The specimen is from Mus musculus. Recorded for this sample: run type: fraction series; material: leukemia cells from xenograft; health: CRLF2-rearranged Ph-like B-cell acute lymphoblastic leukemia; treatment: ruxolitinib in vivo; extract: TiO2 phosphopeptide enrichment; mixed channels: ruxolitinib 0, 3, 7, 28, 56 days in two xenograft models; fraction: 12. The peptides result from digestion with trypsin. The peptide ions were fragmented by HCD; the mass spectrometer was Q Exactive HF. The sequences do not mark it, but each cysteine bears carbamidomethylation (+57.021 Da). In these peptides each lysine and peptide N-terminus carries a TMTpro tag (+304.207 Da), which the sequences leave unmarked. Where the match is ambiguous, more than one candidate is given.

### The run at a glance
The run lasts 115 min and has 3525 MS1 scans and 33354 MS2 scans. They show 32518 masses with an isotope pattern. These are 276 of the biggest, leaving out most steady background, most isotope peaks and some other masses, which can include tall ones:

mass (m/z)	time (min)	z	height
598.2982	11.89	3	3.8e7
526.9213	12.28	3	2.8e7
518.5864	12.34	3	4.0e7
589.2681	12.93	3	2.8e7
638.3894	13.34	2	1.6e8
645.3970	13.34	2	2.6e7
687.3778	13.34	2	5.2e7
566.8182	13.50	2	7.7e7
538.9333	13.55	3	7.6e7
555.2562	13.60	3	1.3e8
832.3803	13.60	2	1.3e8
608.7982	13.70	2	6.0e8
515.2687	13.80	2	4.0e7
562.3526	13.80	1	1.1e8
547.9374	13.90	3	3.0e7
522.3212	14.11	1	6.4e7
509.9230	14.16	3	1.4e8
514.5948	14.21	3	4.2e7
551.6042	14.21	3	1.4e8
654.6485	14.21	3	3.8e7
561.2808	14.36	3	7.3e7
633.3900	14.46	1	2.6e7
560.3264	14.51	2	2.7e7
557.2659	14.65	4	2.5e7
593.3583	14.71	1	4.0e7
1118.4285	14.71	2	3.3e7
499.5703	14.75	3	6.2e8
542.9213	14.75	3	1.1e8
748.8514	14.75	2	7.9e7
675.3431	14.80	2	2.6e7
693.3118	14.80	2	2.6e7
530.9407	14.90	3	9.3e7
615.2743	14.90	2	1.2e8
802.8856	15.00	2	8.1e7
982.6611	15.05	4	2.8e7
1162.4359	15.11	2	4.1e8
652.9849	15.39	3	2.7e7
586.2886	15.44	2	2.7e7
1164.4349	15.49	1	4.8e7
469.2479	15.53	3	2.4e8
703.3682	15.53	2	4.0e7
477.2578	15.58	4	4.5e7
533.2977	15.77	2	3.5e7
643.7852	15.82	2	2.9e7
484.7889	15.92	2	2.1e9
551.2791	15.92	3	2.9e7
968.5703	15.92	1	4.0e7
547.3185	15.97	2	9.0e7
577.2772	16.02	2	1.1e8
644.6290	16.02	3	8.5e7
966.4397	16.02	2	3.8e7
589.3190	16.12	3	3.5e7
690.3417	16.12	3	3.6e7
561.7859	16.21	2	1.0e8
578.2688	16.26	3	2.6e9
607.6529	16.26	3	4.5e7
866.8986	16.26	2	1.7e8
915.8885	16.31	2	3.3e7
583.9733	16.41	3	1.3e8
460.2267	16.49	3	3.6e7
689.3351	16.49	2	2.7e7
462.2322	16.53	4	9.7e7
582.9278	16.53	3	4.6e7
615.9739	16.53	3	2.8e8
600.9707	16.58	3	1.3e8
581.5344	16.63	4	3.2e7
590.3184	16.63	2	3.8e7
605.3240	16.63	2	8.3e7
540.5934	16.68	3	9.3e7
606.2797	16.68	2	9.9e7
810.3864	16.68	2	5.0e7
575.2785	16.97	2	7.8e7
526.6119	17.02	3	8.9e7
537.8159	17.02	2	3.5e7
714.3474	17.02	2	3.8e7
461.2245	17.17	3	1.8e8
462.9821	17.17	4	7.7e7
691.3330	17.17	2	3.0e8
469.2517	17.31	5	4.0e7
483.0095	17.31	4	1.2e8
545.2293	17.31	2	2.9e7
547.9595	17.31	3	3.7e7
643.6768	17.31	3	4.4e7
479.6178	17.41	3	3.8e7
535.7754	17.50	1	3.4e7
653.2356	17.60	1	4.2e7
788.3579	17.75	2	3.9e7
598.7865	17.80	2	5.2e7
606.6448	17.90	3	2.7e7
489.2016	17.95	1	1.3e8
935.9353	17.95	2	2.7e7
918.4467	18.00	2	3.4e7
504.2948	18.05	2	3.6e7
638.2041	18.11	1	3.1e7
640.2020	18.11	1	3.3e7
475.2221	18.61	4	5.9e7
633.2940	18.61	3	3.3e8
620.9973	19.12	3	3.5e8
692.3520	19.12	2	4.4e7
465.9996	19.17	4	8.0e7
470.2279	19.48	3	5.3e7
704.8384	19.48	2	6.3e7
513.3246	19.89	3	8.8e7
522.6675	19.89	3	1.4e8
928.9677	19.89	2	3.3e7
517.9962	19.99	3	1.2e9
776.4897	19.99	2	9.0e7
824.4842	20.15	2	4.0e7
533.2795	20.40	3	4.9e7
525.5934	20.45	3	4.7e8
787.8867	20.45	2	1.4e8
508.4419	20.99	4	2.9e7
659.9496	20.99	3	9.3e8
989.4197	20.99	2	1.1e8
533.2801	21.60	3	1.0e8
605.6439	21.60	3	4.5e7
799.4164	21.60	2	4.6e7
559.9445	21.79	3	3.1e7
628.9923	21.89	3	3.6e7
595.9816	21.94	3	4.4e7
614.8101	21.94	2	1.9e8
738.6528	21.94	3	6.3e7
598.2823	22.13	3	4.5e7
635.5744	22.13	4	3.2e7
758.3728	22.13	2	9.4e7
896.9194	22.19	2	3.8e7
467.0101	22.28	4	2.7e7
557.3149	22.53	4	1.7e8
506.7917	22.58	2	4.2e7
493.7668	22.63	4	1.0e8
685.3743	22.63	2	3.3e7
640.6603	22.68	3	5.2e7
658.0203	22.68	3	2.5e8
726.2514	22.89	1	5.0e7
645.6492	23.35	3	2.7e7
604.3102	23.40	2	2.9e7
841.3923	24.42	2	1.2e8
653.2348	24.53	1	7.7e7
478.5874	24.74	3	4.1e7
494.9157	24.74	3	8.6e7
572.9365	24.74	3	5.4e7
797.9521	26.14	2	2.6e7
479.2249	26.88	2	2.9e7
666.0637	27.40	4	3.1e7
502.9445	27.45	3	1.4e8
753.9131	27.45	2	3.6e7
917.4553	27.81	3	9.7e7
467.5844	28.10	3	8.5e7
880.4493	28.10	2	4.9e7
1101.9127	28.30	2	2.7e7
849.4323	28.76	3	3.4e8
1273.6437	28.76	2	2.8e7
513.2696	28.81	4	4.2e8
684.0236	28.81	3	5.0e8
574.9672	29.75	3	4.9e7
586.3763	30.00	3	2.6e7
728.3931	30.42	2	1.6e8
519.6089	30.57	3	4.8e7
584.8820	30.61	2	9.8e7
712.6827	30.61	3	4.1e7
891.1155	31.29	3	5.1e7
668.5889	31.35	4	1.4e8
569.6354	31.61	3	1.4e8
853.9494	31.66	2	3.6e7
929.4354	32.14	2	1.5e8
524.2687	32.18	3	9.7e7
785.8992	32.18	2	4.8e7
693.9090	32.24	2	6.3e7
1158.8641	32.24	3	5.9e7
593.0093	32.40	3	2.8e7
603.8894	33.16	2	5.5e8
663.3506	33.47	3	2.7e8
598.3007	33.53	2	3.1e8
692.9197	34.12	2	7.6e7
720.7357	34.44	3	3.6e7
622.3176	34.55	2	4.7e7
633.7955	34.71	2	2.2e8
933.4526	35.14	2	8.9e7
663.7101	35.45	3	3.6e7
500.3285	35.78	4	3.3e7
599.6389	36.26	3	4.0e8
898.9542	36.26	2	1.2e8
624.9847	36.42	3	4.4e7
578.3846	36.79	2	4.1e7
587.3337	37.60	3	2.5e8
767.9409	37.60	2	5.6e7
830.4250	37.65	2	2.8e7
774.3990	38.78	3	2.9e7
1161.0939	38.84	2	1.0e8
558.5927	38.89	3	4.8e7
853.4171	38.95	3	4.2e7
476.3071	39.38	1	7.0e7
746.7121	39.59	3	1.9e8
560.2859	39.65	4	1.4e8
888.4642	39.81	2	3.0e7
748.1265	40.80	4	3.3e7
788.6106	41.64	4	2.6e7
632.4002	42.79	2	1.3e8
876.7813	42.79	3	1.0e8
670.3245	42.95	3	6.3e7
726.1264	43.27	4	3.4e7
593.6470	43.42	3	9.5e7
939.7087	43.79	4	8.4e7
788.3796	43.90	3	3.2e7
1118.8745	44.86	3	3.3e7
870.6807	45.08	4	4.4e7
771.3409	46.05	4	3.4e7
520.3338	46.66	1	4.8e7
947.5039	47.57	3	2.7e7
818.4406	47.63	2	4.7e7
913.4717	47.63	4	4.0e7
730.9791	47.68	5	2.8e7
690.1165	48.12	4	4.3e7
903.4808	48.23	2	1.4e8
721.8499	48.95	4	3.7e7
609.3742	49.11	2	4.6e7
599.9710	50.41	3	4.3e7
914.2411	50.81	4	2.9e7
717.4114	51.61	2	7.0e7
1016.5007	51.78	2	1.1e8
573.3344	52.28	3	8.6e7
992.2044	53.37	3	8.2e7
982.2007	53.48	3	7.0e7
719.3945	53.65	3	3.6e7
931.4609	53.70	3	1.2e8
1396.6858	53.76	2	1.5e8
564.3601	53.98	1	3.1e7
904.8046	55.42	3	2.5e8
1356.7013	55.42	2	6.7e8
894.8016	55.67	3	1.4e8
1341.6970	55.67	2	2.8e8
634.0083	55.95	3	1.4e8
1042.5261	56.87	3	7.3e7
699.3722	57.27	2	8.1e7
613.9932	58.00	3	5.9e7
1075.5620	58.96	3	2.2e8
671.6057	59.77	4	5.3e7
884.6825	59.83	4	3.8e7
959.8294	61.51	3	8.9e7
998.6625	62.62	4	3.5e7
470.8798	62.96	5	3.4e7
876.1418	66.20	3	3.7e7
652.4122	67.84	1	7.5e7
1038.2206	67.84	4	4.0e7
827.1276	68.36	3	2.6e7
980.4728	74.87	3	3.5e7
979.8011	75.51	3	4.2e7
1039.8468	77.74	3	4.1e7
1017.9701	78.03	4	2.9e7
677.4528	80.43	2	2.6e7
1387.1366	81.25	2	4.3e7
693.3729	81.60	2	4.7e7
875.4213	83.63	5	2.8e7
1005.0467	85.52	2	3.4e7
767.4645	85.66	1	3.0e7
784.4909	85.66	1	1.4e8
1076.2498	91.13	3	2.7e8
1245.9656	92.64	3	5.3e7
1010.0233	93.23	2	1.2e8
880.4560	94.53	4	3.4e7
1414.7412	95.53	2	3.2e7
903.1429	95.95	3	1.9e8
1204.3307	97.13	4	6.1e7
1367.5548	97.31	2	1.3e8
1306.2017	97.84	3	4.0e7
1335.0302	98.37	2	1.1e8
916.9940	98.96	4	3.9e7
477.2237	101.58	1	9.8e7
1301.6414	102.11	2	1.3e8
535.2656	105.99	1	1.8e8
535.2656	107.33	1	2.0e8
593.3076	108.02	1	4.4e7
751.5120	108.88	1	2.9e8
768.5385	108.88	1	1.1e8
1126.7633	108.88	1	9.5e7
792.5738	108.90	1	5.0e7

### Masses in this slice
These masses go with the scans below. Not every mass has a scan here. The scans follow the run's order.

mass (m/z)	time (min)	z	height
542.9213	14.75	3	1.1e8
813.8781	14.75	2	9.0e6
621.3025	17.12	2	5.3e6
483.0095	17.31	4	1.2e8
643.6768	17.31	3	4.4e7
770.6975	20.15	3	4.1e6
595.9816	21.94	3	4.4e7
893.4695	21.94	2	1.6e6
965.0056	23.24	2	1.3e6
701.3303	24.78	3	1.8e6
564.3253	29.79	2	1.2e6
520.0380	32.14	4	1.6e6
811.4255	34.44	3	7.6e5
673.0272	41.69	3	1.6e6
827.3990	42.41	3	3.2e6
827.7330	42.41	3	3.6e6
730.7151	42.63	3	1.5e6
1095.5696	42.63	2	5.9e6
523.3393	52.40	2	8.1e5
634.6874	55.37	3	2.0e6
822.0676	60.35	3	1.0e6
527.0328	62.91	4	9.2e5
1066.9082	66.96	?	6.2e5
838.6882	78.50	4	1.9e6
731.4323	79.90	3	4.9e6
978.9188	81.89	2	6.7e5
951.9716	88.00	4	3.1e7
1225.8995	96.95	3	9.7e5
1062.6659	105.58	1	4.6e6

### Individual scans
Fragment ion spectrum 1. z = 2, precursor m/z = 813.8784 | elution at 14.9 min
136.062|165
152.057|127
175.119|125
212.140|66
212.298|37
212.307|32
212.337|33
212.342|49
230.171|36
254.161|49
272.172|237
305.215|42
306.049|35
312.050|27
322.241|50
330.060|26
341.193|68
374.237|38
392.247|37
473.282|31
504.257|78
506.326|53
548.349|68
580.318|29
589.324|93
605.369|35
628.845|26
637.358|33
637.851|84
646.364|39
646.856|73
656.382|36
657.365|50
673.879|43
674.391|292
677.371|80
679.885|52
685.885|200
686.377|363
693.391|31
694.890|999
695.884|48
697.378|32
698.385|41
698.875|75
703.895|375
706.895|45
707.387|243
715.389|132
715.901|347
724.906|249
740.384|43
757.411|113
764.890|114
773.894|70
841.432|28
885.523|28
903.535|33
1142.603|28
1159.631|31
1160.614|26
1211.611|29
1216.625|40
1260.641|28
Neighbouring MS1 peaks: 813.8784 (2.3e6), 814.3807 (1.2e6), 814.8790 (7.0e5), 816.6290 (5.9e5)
Fragment ions:
674.39: b4-H3PO4
272.17: y2
175.12: y1
764.89: prec-H3PO4++
757.41: y6-H3PO4
504.26: y4-H3PO4
548.35: b2
341.19: y3-H3PO4
254.16: y2-H2O
305.22: whole tag
392.25: b1
605.37: b3
Ranked matches: {"SRGS[+79.9663]PRYS[+79.9663]PR": "secure, 99%"}

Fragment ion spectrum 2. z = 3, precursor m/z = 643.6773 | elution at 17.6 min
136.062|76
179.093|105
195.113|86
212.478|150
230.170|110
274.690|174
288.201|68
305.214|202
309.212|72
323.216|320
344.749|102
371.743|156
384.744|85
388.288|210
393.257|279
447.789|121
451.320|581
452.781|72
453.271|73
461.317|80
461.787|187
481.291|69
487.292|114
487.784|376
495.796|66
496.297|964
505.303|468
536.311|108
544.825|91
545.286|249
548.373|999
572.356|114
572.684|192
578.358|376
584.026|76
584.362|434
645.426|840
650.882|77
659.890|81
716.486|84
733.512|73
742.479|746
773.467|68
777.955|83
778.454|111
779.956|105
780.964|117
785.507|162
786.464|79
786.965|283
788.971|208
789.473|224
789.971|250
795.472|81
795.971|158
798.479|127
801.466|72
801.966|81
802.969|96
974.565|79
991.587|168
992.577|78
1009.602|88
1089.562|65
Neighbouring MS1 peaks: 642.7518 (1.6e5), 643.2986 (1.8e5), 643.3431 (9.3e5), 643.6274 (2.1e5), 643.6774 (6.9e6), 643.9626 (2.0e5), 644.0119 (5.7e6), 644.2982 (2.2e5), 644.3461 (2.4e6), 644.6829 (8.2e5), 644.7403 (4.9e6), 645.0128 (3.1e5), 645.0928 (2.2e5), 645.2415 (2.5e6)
Fragment ions:
548.37: y2
645.43: y3
742.48: y4
451.32: y1
323.22: y3++
393.26: b4-H3PO4++
545.29: b6-H3PO4++
305.21: whole tag
461.79: b5-H3PO4++
274.69: y2++
785.51: b4-H3PO4
371.74: y4++
716.49: b3
461.32: b1
309.21: b2++
1089.56: b6-H3PO4
Ranked matches: {"RRVS[+79.9663]HS[+79.9663]PPPK": "secure, 99%"}

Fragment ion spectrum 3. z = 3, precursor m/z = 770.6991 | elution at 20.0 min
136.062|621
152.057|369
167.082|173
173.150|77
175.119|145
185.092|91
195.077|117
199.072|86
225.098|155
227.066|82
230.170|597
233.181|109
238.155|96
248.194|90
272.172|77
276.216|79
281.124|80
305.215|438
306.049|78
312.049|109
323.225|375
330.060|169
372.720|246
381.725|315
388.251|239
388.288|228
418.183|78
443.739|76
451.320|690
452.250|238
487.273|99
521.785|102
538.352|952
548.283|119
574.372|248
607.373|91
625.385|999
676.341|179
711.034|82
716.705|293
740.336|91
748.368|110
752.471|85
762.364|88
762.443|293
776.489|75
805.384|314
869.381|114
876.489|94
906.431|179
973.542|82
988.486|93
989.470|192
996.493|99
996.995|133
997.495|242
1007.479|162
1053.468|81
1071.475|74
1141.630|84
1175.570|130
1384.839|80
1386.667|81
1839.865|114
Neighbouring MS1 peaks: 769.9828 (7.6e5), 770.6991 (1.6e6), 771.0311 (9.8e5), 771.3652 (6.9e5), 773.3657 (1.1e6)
Fragment ions:
625.39: y3
538.35: y2
451.32: y1
305.22: whole tag
381.73: y4++
805.38: b4-CH4SO
762.44: y4
372.72: y4-H2O++
452.25: b1
676.34: b3-CH4SO
906.43: b5-CH4SO
1007.48: b6-CH4SO
548.28: b2-CH4SO
869.38: b4
521.79: y7-H3PO4++
487.27: y6++
876.49: y5
607.37: y3-H2O
740.34: b3
1141.63: y8-H3PO4
973.54: y6
1053.47: b6-H2O
1071.48: b6
Ranked matches: {"M[+15.9949]CQETTVS[+79.9663]PNHSSK": "secure, 99%"}

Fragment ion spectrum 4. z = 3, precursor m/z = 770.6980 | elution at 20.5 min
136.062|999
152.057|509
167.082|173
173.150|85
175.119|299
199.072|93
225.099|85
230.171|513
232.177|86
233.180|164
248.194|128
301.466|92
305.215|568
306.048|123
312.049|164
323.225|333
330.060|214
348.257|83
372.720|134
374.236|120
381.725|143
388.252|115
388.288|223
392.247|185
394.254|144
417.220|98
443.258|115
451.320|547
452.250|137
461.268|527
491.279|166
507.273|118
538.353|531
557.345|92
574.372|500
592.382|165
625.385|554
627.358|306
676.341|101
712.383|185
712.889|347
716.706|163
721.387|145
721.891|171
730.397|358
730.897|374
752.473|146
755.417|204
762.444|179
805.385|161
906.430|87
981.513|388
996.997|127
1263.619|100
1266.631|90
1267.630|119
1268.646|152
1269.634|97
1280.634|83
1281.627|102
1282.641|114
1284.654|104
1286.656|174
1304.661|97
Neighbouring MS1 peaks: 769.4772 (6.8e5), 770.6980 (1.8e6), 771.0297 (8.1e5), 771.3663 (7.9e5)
The same precursor as scan 3 and at about the same time. Recurring here: that scan's b1, y1, y2, y3, y4 and y4++.
Fragment ions:
305.22: whole tag
625.39: y3
451.32: y1
538.35: y2
762.44: y4
805.39: b4-CH4SO
381.73: y4++
452.25: b1
372.72: y4-H2O++
676.34: b3-CH4SO
906.43: b5-CH4SO
Ranked matches: {"M[+15.9949]CQETTVS[+79.9663]PNHSSK": "uncertain, 50%", "M[+15.9949]CQET[+79.9663]TVSPNHSSK": "outside chance, 25%", "M[+15.9949]CQETT[+79.9663]VSPNHSSK": "outside chance, 10%"}

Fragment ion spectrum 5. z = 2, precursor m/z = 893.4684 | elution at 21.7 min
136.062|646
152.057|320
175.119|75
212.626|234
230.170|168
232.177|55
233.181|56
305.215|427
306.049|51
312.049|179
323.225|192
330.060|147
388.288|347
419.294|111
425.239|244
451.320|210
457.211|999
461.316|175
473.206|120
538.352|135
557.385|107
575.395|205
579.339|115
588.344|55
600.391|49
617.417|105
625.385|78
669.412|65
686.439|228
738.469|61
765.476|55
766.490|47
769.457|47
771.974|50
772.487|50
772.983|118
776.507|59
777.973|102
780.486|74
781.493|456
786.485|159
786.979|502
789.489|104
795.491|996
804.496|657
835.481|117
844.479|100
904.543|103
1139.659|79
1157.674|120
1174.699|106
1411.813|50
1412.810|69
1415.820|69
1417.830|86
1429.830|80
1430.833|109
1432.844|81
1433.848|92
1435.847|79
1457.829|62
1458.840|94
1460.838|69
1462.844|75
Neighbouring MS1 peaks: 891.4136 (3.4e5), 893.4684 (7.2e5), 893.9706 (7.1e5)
Fragment ions:
305.22: whole tag
686.44: b3-H3PO4
451.32: y1
461.32: b1
538.35: y2
617.42: b2
904.54: y6-H3PO4
844.48: prec-H3PO4++
625.39: y3
738.47: y4
600.39: b2-NH3
Ranked matches: {"RRS[+79.9663]PS[+79.9663]LSSK": "probable, 90%"}

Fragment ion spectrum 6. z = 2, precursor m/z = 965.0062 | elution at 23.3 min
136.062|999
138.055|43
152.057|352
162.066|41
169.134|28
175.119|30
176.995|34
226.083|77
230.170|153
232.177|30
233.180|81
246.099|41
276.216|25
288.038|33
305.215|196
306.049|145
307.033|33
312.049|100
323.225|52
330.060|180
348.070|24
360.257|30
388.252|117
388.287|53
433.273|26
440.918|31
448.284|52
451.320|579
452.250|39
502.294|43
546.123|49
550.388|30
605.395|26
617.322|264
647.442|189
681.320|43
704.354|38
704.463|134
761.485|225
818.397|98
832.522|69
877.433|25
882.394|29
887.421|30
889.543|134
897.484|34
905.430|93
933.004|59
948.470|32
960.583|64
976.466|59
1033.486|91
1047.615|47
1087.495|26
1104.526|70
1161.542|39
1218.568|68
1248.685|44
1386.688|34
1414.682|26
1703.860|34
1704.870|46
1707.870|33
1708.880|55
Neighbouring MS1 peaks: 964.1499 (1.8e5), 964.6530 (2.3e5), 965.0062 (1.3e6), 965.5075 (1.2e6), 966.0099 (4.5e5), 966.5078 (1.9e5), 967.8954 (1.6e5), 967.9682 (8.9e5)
Fragment ions:
451.32: y1
761.49: y5
305.22: whole tag
647.44: y3
704.46: y4
889.54: y7
832.52: y6
550.39: y2
Ranked matches: {"MNDSNSSGAGGPVK": "secure, 99%"}

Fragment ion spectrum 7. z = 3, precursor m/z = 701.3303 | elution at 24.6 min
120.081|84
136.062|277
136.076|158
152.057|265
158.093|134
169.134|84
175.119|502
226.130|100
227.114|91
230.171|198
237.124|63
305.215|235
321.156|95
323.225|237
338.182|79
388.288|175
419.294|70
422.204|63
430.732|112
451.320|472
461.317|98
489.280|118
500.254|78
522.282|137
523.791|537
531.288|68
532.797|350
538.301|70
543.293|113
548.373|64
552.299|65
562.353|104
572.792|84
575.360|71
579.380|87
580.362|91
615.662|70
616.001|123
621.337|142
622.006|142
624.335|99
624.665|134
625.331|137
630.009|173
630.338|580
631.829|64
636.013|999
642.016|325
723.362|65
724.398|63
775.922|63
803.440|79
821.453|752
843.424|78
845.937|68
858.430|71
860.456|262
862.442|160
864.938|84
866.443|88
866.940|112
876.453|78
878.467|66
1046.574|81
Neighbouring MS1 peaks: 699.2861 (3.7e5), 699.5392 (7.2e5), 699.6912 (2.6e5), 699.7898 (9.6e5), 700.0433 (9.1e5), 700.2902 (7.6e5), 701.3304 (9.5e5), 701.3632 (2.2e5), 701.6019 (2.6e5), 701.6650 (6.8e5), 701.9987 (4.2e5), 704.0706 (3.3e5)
Fragment ions:
821.45: y7
523.79: y9-H3PO4++
175.12: y1
860.46: b5-H3PO4
305.22: whole tag
136.08: imm(Y)
625.33: y5
158.09: y1-NH3
489.28: y8++
430.73: b5-H3PO4++
461.32: b1
321.16: y2-NH3
1046.57: y9-H3PO4
803.44: y7-H2O
338.18: y2
575.36: b2
538.30: y4
631.83: y11-H3PO4++
422.20: b4++
724.40: y6
Ranked matches: {"RNS[+79.9663]TDS[+79.9663]RPVSVTYR": "probable, 90%", "RNST[+79.9663]DS[+79.9663]RPVSVTYR": "outside chance, 10%"}

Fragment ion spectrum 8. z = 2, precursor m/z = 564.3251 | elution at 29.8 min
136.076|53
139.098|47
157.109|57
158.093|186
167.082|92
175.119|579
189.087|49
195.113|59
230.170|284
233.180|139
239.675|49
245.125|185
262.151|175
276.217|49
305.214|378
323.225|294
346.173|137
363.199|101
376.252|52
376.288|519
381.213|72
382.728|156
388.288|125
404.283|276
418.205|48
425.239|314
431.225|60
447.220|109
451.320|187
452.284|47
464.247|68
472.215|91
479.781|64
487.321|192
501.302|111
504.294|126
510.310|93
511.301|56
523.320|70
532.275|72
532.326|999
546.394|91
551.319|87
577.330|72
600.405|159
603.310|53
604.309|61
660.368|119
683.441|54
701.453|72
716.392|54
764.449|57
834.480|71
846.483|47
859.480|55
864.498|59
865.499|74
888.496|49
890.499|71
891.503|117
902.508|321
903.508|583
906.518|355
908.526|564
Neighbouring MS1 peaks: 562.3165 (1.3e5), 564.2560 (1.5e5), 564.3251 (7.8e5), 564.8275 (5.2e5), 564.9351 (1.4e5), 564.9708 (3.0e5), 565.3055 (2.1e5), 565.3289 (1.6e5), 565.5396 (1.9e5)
Fragment ions:
532.33: prec-CH4SO++
175.12: y1
376.29: a1
305.21: whole tag
404.28: b1
487.32: b2-CH4SO
158.09: y1-NH3
245.13: y2-NH3
262.15: y2
600.41: b3-CH4SO
346.17: y3-NH3
660.37: y6-CH4SO
447.22: y4-NH3
363.20: y3
551.32: b2
701.45: b4-CH4SO
577.33: y5
523.32: a2
464.25: y4
157.11: y1-H2O
Ranked matches: {"VM[+15.9949]ITTSR": "secure, 99%"}

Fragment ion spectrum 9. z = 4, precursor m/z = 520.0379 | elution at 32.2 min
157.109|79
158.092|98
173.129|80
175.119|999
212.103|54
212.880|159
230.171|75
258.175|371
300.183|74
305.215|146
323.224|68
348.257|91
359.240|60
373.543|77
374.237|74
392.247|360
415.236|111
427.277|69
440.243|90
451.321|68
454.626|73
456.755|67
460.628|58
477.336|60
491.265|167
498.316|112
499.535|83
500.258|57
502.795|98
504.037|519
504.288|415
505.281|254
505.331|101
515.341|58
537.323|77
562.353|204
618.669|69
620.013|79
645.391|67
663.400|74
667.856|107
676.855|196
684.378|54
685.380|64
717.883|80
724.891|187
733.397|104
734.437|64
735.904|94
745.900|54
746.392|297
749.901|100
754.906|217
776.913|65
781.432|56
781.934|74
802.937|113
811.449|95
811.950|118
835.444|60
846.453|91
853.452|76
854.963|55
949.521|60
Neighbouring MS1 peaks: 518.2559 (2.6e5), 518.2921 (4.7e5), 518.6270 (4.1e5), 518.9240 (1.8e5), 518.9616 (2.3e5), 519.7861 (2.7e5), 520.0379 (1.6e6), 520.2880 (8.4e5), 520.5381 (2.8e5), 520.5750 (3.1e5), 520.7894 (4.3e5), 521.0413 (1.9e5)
Fragment ions:
175.12: y1
504.04: prec-CH4SO++++
504.29: prec-CH4SO++++ 13C
258.18: y4++
392.25: b1
562.35: b3
305.22: whole tag
498.32: y4-NH3
415.24: y8++
505.33: b2
502.80: b7++
158.09: y1-NH3
811.45: y8-H2O
157.11: y1-H2O
663.40: b4
427.28: y3-NH3
645.39: b4-H2O
734.44: b5
477.34: a2
515.34: y4
684.38: y6-NH3
Ranked matches: {"SIGTANRPM[+15.9949]GAGEALRR": "secure, 99%"}

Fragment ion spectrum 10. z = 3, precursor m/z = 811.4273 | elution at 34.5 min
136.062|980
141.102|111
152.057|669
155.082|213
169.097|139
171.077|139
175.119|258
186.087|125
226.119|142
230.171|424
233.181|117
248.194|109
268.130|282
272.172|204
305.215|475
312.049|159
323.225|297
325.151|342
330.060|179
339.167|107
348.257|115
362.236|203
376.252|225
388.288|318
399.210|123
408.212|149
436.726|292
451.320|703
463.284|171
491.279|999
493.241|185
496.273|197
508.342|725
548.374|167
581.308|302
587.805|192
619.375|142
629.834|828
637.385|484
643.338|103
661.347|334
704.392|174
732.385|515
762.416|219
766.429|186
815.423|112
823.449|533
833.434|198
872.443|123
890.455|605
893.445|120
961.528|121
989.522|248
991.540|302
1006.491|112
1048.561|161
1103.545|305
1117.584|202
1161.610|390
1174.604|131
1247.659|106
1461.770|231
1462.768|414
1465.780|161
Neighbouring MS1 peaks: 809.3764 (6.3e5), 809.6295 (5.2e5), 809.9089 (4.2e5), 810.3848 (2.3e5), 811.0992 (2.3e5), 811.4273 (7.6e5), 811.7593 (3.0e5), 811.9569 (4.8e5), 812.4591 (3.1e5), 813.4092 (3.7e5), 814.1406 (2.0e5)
Fragment ions:
491.28: b2
629.83: y10++
508.34: y2
451.32: y1
890.46: b7
823.45: y5
732.39: b5
637.39: y3
305.22: whole tag
1161.61: y9
325.15: internal GPP[+15.9949]G
661.35: b4
581.31: y9++
991.54: y7
268.13: internal GPP[+15.9949]
989.52: b8
155.08: internal GP
362.24: b1
1117.58: b9
833.43: b6
496.27: y7++
766.43: y4
493.24: internal PP[+15.9949]GPAG
704.39: a5
463.28: a2
1048.56: y8
619.38: y3-H2O
226.12: internal GPA
169.10: internal PA
171.08: internal P[+15.9949]G
1174.60: b10
186.09: internal QG
872.44: b7-H2O
961.53: a8
815.42: b6-H2O
141.10: internal PA-CO
339.17: internal P[+15.9949]GPA
643.34: b4-H2O
Ranked matches: {"GEP[+15.9949]GATGVQGPP[+15.9949]GPAGEEGK": "favoured, 75%", "other": "outside chance, 25%"}

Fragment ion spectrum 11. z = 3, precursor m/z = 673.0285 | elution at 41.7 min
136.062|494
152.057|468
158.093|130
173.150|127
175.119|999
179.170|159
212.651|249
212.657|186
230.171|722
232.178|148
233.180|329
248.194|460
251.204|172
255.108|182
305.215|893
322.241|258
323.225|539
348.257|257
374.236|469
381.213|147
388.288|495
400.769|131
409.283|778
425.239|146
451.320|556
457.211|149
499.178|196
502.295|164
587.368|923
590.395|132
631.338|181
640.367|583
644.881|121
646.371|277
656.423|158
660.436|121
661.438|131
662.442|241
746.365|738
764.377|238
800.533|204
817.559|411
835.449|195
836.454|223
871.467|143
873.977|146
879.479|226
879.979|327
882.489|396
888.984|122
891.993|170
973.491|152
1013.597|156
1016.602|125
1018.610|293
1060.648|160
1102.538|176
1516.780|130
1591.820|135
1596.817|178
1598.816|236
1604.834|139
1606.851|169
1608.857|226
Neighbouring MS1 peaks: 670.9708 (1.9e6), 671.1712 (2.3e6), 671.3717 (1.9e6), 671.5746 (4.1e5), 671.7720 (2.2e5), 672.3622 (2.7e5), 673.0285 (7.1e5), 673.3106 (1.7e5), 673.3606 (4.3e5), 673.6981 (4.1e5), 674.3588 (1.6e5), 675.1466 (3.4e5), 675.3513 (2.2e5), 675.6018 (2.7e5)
Fragment ions:
175.12: y1
587.37: y7++
305.22: whole tag
409.28: y4++
746.37: b4-H3PO4
640.37: prec-H3PO4+++
817.56: y4
800.53: y4-NH3
631.34: b3-H3PO4
1102.54: b7-H3PO4
502.30: b2-H3PO4
1060.65: y6
973.49: b6-H3PO4
590.40: y2-NH3
400.77: y4-NH3++
158.09: y1-NH3
644.88: y8++
Ranked matches: {"S[+79.9663]QEDLNEPIKR": "secure, 99%"}

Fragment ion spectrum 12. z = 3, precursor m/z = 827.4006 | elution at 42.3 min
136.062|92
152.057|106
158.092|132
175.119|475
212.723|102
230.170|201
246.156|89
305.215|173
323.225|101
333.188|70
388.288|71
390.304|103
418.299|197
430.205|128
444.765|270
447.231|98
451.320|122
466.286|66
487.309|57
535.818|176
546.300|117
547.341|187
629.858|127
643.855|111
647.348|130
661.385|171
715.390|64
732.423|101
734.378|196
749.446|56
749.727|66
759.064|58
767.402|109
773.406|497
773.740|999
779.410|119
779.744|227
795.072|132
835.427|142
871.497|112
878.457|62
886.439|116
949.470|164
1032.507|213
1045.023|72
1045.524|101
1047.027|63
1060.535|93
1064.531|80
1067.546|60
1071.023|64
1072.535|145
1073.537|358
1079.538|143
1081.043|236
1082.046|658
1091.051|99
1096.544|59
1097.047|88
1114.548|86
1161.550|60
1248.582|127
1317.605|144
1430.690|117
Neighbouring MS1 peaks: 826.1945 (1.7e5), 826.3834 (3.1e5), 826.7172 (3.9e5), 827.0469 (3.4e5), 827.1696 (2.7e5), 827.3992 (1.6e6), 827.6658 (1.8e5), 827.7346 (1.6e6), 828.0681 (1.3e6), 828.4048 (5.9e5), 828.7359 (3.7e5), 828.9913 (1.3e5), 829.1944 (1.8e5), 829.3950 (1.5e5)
Fragment ions:
175.12: y1
444.77: b5++
1032.51: y10-CH4SO
418.30: b1
734.38: y7
547.34: b2
535.82: b7-H3PO4++
305.22: whole tag
661.39: b3
949.47: y9
835.43: y8
158.09: y1-NH3
647.35: y6
430.21: y4-NH3
1248.58: y12-CH4SO
546.30: y5
871.50: b5-NH3
643.86: b9-H3PO4++
390.30: a1
732.42: b4
447.23: y4
246.16: y2
333.19: y3
715.39: b4-NH3
1161.55: y11-CH4SO
Ranked matches: {"LENARLS[+79.9663]SEM[+15.9949]NTSTVNSAR": "probable, 90%", "LENARLSS[+79.9663]EM[+15.9949]NTSTVNSAR": "outside chance, 5%"}

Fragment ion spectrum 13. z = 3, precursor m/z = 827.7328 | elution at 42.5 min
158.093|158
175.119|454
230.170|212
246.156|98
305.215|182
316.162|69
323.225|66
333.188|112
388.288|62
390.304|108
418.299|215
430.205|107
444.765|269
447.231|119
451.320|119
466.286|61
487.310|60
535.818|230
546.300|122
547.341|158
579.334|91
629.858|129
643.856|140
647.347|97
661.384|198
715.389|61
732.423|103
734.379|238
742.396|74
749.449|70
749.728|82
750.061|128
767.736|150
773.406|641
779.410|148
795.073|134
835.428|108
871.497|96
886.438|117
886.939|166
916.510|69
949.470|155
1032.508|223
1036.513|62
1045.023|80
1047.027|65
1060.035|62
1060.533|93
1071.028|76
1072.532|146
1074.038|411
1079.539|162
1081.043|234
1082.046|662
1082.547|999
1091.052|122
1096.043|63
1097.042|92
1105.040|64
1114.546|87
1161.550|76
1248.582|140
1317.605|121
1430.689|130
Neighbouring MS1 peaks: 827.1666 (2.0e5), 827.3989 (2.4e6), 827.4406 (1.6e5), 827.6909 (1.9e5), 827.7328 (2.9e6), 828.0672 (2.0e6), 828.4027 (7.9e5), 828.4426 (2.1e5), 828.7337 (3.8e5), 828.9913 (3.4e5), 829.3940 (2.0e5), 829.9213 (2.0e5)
Fragment ions:
175.12: y1
444.77: b5++
734.38: y7
535.82: b7-H3PO4++
1032.51: y10-CH4SO
418.30: b1
661.38: b3
305.22: whole tag
547.34: b2
158.09: y1-NH3
949.47: y9
643.86: b9-H3PO4++
1248.58: y12-CH4SO
546.30: y5
447.23: y4
333.19: y3
835.43: y8
390.30: a1
430.21: y4-NH3
732.42: b4
246.16: y2
647.35: y6
871.50: b5-NH3
579.33: b8-H3PO4++
1161.55: y11-CH4SO
316.16: y3-NH3
715.39: b4-NH3
Ranked matches: {"LENARLS[+79.9663]SEM[+15.9949]NTSTVNSAR via the M+1 peak": "probable, 85%", "LENARLSS[+79.9663]EM[+15.9949]NTSTVNSAR via the M+1 peak": "outside chance, 10%"}

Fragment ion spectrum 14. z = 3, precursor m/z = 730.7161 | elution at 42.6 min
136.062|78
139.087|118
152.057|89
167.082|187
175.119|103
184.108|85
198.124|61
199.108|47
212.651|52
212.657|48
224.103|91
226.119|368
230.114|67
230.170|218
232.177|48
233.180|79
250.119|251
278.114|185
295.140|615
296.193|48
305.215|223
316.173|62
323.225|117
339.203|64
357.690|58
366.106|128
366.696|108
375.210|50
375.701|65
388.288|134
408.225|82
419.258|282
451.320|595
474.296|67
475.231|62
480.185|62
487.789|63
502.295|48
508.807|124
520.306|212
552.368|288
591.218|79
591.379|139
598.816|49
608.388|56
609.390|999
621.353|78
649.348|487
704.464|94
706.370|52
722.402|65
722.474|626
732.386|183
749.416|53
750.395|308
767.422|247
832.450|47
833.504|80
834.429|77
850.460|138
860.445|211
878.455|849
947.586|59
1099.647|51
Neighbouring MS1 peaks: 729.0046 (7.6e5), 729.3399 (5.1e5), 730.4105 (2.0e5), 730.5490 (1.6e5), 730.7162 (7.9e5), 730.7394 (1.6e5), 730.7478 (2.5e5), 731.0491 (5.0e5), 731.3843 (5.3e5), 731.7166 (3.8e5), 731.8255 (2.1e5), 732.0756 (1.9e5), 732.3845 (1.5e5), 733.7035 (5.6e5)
Fragment ions:
609.39: y3
878.46: b5
722.47: y4
451.32: y1
649.35: b3
226.12: internal QP
750.40: b4
552.37: y2
419.26: b1
305.22: whole tag
520.31: b2
860.45: b5-H2O
732.39: b4-H2O
591.38: y3-H2O
850.46: a5
366.11: internal PTS[+79.9663]
508.81: y7-H3PO4++
704.46: y4-H2O
833.50: y5-NH3
591.22: internal PTS[+79.9663]PQ
621.35: a3
474.30: y6++
230.11: internal TQ
722.40: a4
339.20: internal PQL
198.12: internal QP-CO
947.59: y6
502.30: b2-H2O
296.19: y3-H2O++
199.11: internal PT
Ranked matches: {"NTETQPTS[+79.9663]PQLGTK": "probable, 95%"}

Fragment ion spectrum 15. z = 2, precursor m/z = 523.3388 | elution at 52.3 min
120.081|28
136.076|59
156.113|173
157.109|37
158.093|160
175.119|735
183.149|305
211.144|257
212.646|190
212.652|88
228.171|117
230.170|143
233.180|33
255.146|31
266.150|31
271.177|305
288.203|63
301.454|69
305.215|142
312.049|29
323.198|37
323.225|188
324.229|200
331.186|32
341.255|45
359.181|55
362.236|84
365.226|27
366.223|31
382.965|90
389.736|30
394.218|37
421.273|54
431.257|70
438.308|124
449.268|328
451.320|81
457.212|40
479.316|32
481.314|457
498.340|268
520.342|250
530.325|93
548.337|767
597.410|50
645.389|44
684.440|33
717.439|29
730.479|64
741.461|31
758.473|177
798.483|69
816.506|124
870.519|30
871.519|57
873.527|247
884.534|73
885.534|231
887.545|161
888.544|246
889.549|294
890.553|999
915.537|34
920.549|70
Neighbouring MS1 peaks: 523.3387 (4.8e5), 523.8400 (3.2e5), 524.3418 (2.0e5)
Fragment ions:
548.34: b3
175.12: y1
481.31: y4-NH3
449.27: b2
183.15: internal PI-CO
271.18: y2-NH3
498.34: y4
211.14: internal PI
520.34: a3
324.23: internal PIL
758.47: b5
158.09: y1-NH3
305.22: whole tag
530.33: b3-H2O
362.24: b1
431.26: b2-H2O
730.48: a5
288.20: y2
421.27: a2
597.41: y5
645.39: b4
157.11: y1-H2O
684.44: y6
Ranked matches: {"GSVPILR": "secure, 99%"}

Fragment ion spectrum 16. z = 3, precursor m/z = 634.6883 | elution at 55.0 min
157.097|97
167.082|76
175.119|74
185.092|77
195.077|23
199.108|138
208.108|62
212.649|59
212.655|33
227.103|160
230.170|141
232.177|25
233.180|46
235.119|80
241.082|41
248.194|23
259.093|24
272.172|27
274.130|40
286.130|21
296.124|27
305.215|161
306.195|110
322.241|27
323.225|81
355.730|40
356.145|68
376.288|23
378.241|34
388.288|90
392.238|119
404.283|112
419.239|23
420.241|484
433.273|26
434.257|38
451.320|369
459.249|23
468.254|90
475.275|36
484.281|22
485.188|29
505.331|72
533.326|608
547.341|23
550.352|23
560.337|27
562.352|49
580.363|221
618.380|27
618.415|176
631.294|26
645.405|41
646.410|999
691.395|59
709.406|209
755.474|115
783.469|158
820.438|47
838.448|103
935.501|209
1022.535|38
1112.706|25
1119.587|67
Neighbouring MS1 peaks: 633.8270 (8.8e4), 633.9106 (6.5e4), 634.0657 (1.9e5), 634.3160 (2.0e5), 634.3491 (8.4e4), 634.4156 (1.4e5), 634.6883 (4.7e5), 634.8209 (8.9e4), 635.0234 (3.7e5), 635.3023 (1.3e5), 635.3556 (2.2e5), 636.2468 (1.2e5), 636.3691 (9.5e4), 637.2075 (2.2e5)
Fragment ions:
646.41: b3
533.33: b2
420.24: b1
451.32: y1
580.36: y2
709.41: y3
935.50: y5
618.42: a3
305.22: whole tag
227.10: internal PE
783.47: b4
199.11: internal PE-CO
392.24: b4++
755.47: a4
838.45: y4
157.10: internal PS-CO
468.25: y5++
235.12: internal HP
185.09: internal PS
167.08: internal PS-H2O
505.33: a2
356.15: internal PEE
1119.59: y7
691.40: y3-H2O
562.35: y2-H2O
820.44: y4-H2O
241.08: internal EE-H2O
1022.54: y6
475.28: b6-H2O++
485.19: internal PEEE
259.09: internal EE
459.25: y5-H2O++
484.28: b6++
Ranked matches: {"DLLHPSPEEEK": "secure, 99%"}

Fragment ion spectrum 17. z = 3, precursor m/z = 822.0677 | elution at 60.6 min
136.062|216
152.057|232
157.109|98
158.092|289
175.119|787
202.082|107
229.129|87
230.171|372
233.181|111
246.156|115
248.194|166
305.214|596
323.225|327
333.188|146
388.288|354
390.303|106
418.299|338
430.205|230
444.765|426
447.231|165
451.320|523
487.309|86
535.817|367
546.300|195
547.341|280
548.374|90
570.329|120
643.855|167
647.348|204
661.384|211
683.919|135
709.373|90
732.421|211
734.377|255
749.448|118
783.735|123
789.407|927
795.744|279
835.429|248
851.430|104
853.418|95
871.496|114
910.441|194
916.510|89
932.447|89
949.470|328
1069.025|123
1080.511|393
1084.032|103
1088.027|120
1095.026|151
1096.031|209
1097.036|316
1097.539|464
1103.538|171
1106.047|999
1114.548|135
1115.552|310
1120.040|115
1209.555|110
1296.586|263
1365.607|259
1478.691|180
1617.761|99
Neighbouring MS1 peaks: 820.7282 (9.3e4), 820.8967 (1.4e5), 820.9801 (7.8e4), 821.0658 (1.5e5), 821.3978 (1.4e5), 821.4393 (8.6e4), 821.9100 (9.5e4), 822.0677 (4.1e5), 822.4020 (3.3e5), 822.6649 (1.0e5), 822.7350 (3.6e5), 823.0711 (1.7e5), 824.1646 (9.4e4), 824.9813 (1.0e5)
Compared with scan 12, this peptide measures about 16.00 Da lighter. Recurring here: that scan's y2, y3, y4, y5, y6, y7, y8 and y9.
Fragment ions:
789.41: prec-H3PO4+++
175.12: y1
305.21: whole tag
444.77: b5++
1080.51: y10
535.82: b7-H3PO4++
418.30: b1
949.47: y9
158.09: y1-NH3
547.34: b2
1296.59: y12
1365.61: y13-H3PO4
734.38: y7
835.43: y8
430.21: y4-NH3
661.38: b3
732.42: b4
647.35: y6
546.30: y5
910.44: y17-H3PO4++
1478.69: y14-H3PO4
643.86: b9-H3PO4++
447.23: y4
333.19: y3
246.16: y2
871.50: b5-NH3
1209.56: y11
202.08: internal NS
390.30: a1
157.11: y1-H2O
853.42: y16-H3PO4++
709.37: b10-H3PO4++
932.45: y9-NH3
229.13: y2-NH3
Ranked matches: {"LENARLS[+79.9663]SEMNTSTVNSAR": "secure, 99%"}

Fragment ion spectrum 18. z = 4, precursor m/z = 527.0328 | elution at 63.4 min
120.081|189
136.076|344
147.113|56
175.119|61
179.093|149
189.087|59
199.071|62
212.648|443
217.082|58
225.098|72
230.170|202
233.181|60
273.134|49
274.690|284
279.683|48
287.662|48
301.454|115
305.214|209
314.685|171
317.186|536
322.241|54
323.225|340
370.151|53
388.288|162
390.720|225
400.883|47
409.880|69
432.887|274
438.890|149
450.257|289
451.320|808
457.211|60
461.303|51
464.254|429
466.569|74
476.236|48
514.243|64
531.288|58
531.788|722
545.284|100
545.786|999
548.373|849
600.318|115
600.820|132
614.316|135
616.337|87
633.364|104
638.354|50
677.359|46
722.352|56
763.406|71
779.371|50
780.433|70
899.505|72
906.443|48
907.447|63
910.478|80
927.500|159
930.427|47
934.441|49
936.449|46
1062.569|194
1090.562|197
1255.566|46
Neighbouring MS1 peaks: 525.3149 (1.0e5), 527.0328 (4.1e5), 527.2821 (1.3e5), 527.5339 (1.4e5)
Fragment ions:
545.79: b6++
548.37: y2
451.32: y1
317.19: b3++
464.25: b5++
136.08: imm(Y)
274.69: y2++
390.72: b4++
305.21: whole tag
1090.56: b6
1062.57: a6
120.08: imm(F)
927.50: b5
438.89: b8+++
614.32: b7++
633.36: b3
616.34: b3-NH3
910.48: b5-NH3
899.51: a5
225.10: internal HS
763.41: b4-NH3
780.43: b4
409.88: b7+++
199.07: internal SE-H2O
189.09: internal SE-CO
217.08: internal SE
722.35: b9++
779.37: b10++
Ranked matches: {"RGDFFYHSENPK": "secure, 99%"}

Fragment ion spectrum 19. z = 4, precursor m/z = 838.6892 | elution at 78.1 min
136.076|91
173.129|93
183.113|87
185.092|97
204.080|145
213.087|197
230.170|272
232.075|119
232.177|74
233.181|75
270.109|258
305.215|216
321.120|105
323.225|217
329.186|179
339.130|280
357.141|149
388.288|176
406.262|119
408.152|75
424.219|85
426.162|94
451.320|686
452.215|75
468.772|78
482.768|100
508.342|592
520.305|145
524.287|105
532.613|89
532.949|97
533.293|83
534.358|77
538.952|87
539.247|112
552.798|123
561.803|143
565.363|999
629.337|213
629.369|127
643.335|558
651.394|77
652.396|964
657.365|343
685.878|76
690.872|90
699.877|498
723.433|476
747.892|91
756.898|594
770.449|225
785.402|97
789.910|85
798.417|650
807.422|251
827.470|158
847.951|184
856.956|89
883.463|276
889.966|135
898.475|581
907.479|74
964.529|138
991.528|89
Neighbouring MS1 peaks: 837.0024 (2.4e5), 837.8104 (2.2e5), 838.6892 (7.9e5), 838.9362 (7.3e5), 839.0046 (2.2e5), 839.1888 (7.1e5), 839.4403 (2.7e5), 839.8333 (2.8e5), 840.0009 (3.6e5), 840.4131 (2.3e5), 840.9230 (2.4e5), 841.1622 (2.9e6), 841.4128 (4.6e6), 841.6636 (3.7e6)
Fragment ions:
565.36: y3
652.40: y4
451.32: y1
798.42: b12-H2O++
756.90: b11++
508.34: y2
898.48: b14-H2O++
643.34: b9++
699.88: b10++
723.43: y5
657.37: b3
883.46: y6
270.11: internal PDG
807.42: b12++
770.45: b4
305.22: whole tag
213.09: internal PD
847.95: b13-H2O++
329.19: b3++
827.47: b5
357.14: internal SPDG
204.08: internal CA-CO
520.31: b2
561.80: b8++
964.53: b6
629.37: a3
552.80: b8-H2O++
232.08: internal CA
406.26: b1
524.29: b7-H2O++
482.77: b6++
185.09: internal SP
747.89: b11-H2O++
136.08: imm(Y)
690.87: b10-H2O++
856.96: b13++
991.53: b16-H2O++
533.29: b7++
907.48: b14++
Ranked matches: {"TNHIGHTGYLNTVTVSPDGSLCASGGK": "secure, 99%"}

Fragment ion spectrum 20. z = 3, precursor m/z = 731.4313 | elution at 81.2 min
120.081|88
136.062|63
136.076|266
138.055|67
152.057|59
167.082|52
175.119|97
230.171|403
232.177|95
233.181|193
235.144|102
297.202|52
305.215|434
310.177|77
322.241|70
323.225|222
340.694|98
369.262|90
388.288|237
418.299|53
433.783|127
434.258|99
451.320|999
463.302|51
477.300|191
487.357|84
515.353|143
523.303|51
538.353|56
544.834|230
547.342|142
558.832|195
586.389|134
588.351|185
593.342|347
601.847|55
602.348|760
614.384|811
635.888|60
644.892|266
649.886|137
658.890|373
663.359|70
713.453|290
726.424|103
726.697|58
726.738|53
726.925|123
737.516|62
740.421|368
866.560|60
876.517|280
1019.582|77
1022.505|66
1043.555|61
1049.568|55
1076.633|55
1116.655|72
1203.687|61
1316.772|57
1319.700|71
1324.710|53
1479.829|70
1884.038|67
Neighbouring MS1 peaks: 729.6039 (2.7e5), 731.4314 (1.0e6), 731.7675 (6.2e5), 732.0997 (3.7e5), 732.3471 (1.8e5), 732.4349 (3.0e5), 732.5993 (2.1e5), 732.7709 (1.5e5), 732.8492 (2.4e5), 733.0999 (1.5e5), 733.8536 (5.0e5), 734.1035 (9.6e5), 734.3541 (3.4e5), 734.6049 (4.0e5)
Fragment ions:
451.32: y1
614.38: y2
602.35: b5++
305.22: whole tag
658.89: b6++
740.42: b7++
593.34: b5-H2O++
713.45: y3
876.52: y4
136.08: imm(Y)
558.83: b4++
477.30: b3++
649.89: b6-H2O++
433.78: b2++
369.26: b1++
1116.66: b4
1479.83: b7
737.52: b1
1203.69: b5
866.56: b2
1316.77: b6
1076.63: y6
Ranked matches: {"KESYSIYVYK": "secure, 99%"}

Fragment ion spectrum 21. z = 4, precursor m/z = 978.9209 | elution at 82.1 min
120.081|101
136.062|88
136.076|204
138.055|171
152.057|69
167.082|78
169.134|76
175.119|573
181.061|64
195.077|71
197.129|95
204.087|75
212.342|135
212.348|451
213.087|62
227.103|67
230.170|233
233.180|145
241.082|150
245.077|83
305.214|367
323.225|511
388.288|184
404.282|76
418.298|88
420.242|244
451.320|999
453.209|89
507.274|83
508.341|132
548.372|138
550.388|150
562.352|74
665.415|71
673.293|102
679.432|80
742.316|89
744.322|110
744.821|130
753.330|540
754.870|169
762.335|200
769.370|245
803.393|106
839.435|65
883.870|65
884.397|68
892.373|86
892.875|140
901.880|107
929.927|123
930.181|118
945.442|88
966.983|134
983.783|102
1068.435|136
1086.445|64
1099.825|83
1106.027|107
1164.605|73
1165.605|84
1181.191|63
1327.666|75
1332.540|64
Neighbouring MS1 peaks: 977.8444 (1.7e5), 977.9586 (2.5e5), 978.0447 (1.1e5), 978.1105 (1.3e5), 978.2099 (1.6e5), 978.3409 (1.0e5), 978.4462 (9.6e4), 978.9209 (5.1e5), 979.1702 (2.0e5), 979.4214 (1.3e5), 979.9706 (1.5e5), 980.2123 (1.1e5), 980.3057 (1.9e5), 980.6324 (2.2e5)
Fragment ions:
175.12: y1
305.21: whole tag
769.37: b4
420.24: b1
136.08: imm(Y)
762.34: y13-H3PO4++
754.87: b11++
966.98: b15++
803.39: b12++
673.29: y5
120.08: imm(F)
453.21: y3
742.32: y6-H3PO4
507.27: b2
884.40: b5
1086.45: y9-H3PO4
Ranked matches: {"DSFDDRGPSLNPVLDY[+79.9663]DHGSRSQES[+79.9663]GYYDR via the M+1 peak": "uncertain, 60%", "DSFDDRGPSLNPVLDYDHGS[+79.9663]RSQES[+79.9663]GYYDR via the M+1 peak": "outside chance, 15%", "DSFDDRGPSLNPVLDY[+79.9663]DHGSRS[+79.9663]QESGYYDR via the M+1 peak": "outside chance, 5%", "other": "outside chance, 20%"}

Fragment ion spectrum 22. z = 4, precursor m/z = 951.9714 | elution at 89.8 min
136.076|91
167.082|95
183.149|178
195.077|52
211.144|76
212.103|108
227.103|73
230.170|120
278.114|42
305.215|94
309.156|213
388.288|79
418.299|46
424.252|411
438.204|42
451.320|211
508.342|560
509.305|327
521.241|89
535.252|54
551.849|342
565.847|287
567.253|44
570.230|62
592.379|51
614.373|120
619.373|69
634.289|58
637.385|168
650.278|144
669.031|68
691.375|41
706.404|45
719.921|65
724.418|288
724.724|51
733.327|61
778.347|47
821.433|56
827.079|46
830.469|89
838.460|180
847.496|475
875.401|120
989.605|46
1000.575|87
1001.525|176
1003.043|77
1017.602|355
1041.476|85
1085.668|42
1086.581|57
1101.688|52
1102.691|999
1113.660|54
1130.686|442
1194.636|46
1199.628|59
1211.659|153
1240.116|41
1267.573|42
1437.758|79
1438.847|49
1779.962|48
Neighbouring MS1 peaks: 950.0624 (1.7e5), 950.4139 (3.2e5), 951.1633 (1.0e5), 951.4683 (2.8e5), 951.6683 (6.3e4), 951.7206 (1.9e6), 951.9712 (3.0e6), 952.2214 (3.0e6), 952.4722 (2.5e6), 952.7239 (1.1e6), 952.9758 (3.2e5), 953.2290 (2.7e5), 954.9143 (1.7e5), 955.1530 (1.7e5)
Fragment ions: none made
Ranked matches: unknown

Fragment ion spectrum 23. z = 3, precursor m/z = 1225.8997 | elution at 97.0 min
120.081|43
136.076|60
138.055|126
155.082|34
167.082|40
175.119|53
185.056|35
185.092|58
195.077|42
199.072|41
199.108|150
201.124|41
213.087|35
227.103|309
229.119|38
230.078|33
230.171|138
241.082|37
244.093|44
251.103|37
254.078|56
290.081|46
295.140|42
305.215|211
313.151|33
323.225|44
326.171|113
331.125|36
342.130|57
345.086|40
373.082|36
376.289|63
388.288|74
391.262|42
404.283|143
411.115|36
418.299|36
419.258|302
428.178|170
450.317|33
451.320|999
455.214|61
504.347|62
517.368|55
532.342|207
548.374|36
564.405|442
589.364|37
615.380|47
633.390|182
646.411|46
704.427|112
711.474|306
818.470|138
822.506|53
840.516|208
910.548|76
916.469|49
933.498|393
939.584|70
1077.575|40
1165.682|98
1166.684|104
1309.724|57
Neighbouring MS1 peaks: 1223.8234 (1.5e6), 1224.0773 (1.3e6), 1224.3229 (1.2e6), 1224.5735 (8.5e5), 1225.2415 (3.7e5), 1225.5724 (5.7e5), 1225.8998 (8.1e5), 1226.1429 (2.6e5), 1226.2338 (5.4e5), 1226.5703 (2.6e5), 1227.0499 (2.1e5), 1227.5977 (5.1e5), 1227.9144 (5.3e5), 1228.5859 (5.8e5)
Fragment ions:
451.32: y1
564.41: y2
933.50: b6
227.10: internal PE
711.47: y3
419.26: b1
305.22: whole tag
840.52: y4
532.34: b2
633.39: b3
199.11: internal PE-CO
818.47: b5
326.17: internal PEV
704.43: b4
1166.68: y7 13C
1165.68: y7
939.58: y5
504.35: a2
455.21: internal PEVE
136.08: imm(Y)
185.09: internal DP-CO
342.13: internal EDP
822.51: y4-H2O
916.47: b6-NH3
615.38: b3-H2O
290.08: internal CE
244.09: internal QD
120.08: imm(F)
391.26: a1
201.12: internal EV-CO
229.12: internal EV
213.09: internal DP
230.08: internal ND
Ranked matches: {"NLTANDPS[+79.9663]QDYVASDCEEDPEVEFLK via the M+2 peak": "uncertain, 40%", "NLTANDPSQDYVAS[+79.9663]DCEEDPEVEFLK via the M+2 peak": "outside chance, 30%", "NLTANDPSQDY[+79.9663]VASDCEEDPEVEFLK via the M+2 peak": "outside chance, 20%"}

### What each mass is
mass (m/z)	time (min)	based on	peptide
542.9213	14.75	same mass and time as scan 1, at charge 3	SRGS[+79.9663]PRYS[+79.9663]PR
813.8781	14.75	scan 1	SRGS[+79.9663]PRYS[+79.9663]PR
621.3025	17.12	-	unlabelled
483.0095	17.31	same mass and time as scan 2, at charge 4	RRVS[+79.9663]HS[+79.9663]PPPK
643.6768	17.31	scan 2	RRVS[+79.9663]HS[+79.9663]PPPK
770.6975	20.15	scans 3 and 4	M[+15.9949]CQETTVS[+79.9663]PNHSSK
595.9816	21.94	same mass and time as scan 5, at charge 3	RRS[+79.9663]PS[+79.9663]LSSK
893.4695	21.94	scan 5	RRS[+79.9663]PS[+79.9663]LSSK
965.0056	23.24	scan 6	MNDSNSSGAGGPVK
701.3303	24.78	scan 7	RNS[+79.9663]TDS[+79.9663]RPVSVTYR (site uncertain)
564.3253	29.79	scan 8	VM[+15.9949]ITTSR
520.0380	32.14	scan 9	SIGTANRPM[+15.9949]GAGEALRR
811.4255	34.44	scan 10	GEP[+15.9949]GATGVQGPP[+15.9949]GPAGEEGK (uncertain)
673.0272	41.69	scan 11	S[+79.9663]QEDLNEPIKR
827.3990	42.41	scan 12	LENARLS[+79.9663]SEM[+15.9949]NTSTVNSAR (site uncertain)
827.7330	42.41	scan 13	LENARLS[+79.9663]SEM[+15.9949]NTSTVNSAR via the M+1 peak (site uncertain)
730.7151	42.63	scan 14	NTETQPTS[+79.9663]PQLGTK
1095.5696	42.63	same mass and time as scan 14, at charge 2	NTETQPTS[+79.9663]PQLGTK
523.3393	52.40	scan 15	GSVPILR
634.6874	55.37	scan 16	DLLHPSPEEEK
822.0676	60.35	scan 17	LENARLS[+79.9663]SEMNTSTVNSAR
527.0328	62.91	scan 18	RGDFFYHSENPK
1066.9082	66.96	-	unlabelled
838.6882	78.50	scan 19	TNHIGHTGYLNTVTVSPDGSLCASGGK
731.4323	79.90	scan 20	KESYSIYVYK
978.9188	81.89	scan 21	DSFDDRGPSLNPVLDY[+79.9663]DHGSRSQES[+79.9663]GYYDR via the M+1 peak (site uncertain)
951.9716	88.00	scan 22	unlabelled
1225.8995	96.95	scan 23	NLTANDPS[+79.9663]QDYVASDCEEDPEVEFLK via the M+2 peak (site uncertain)
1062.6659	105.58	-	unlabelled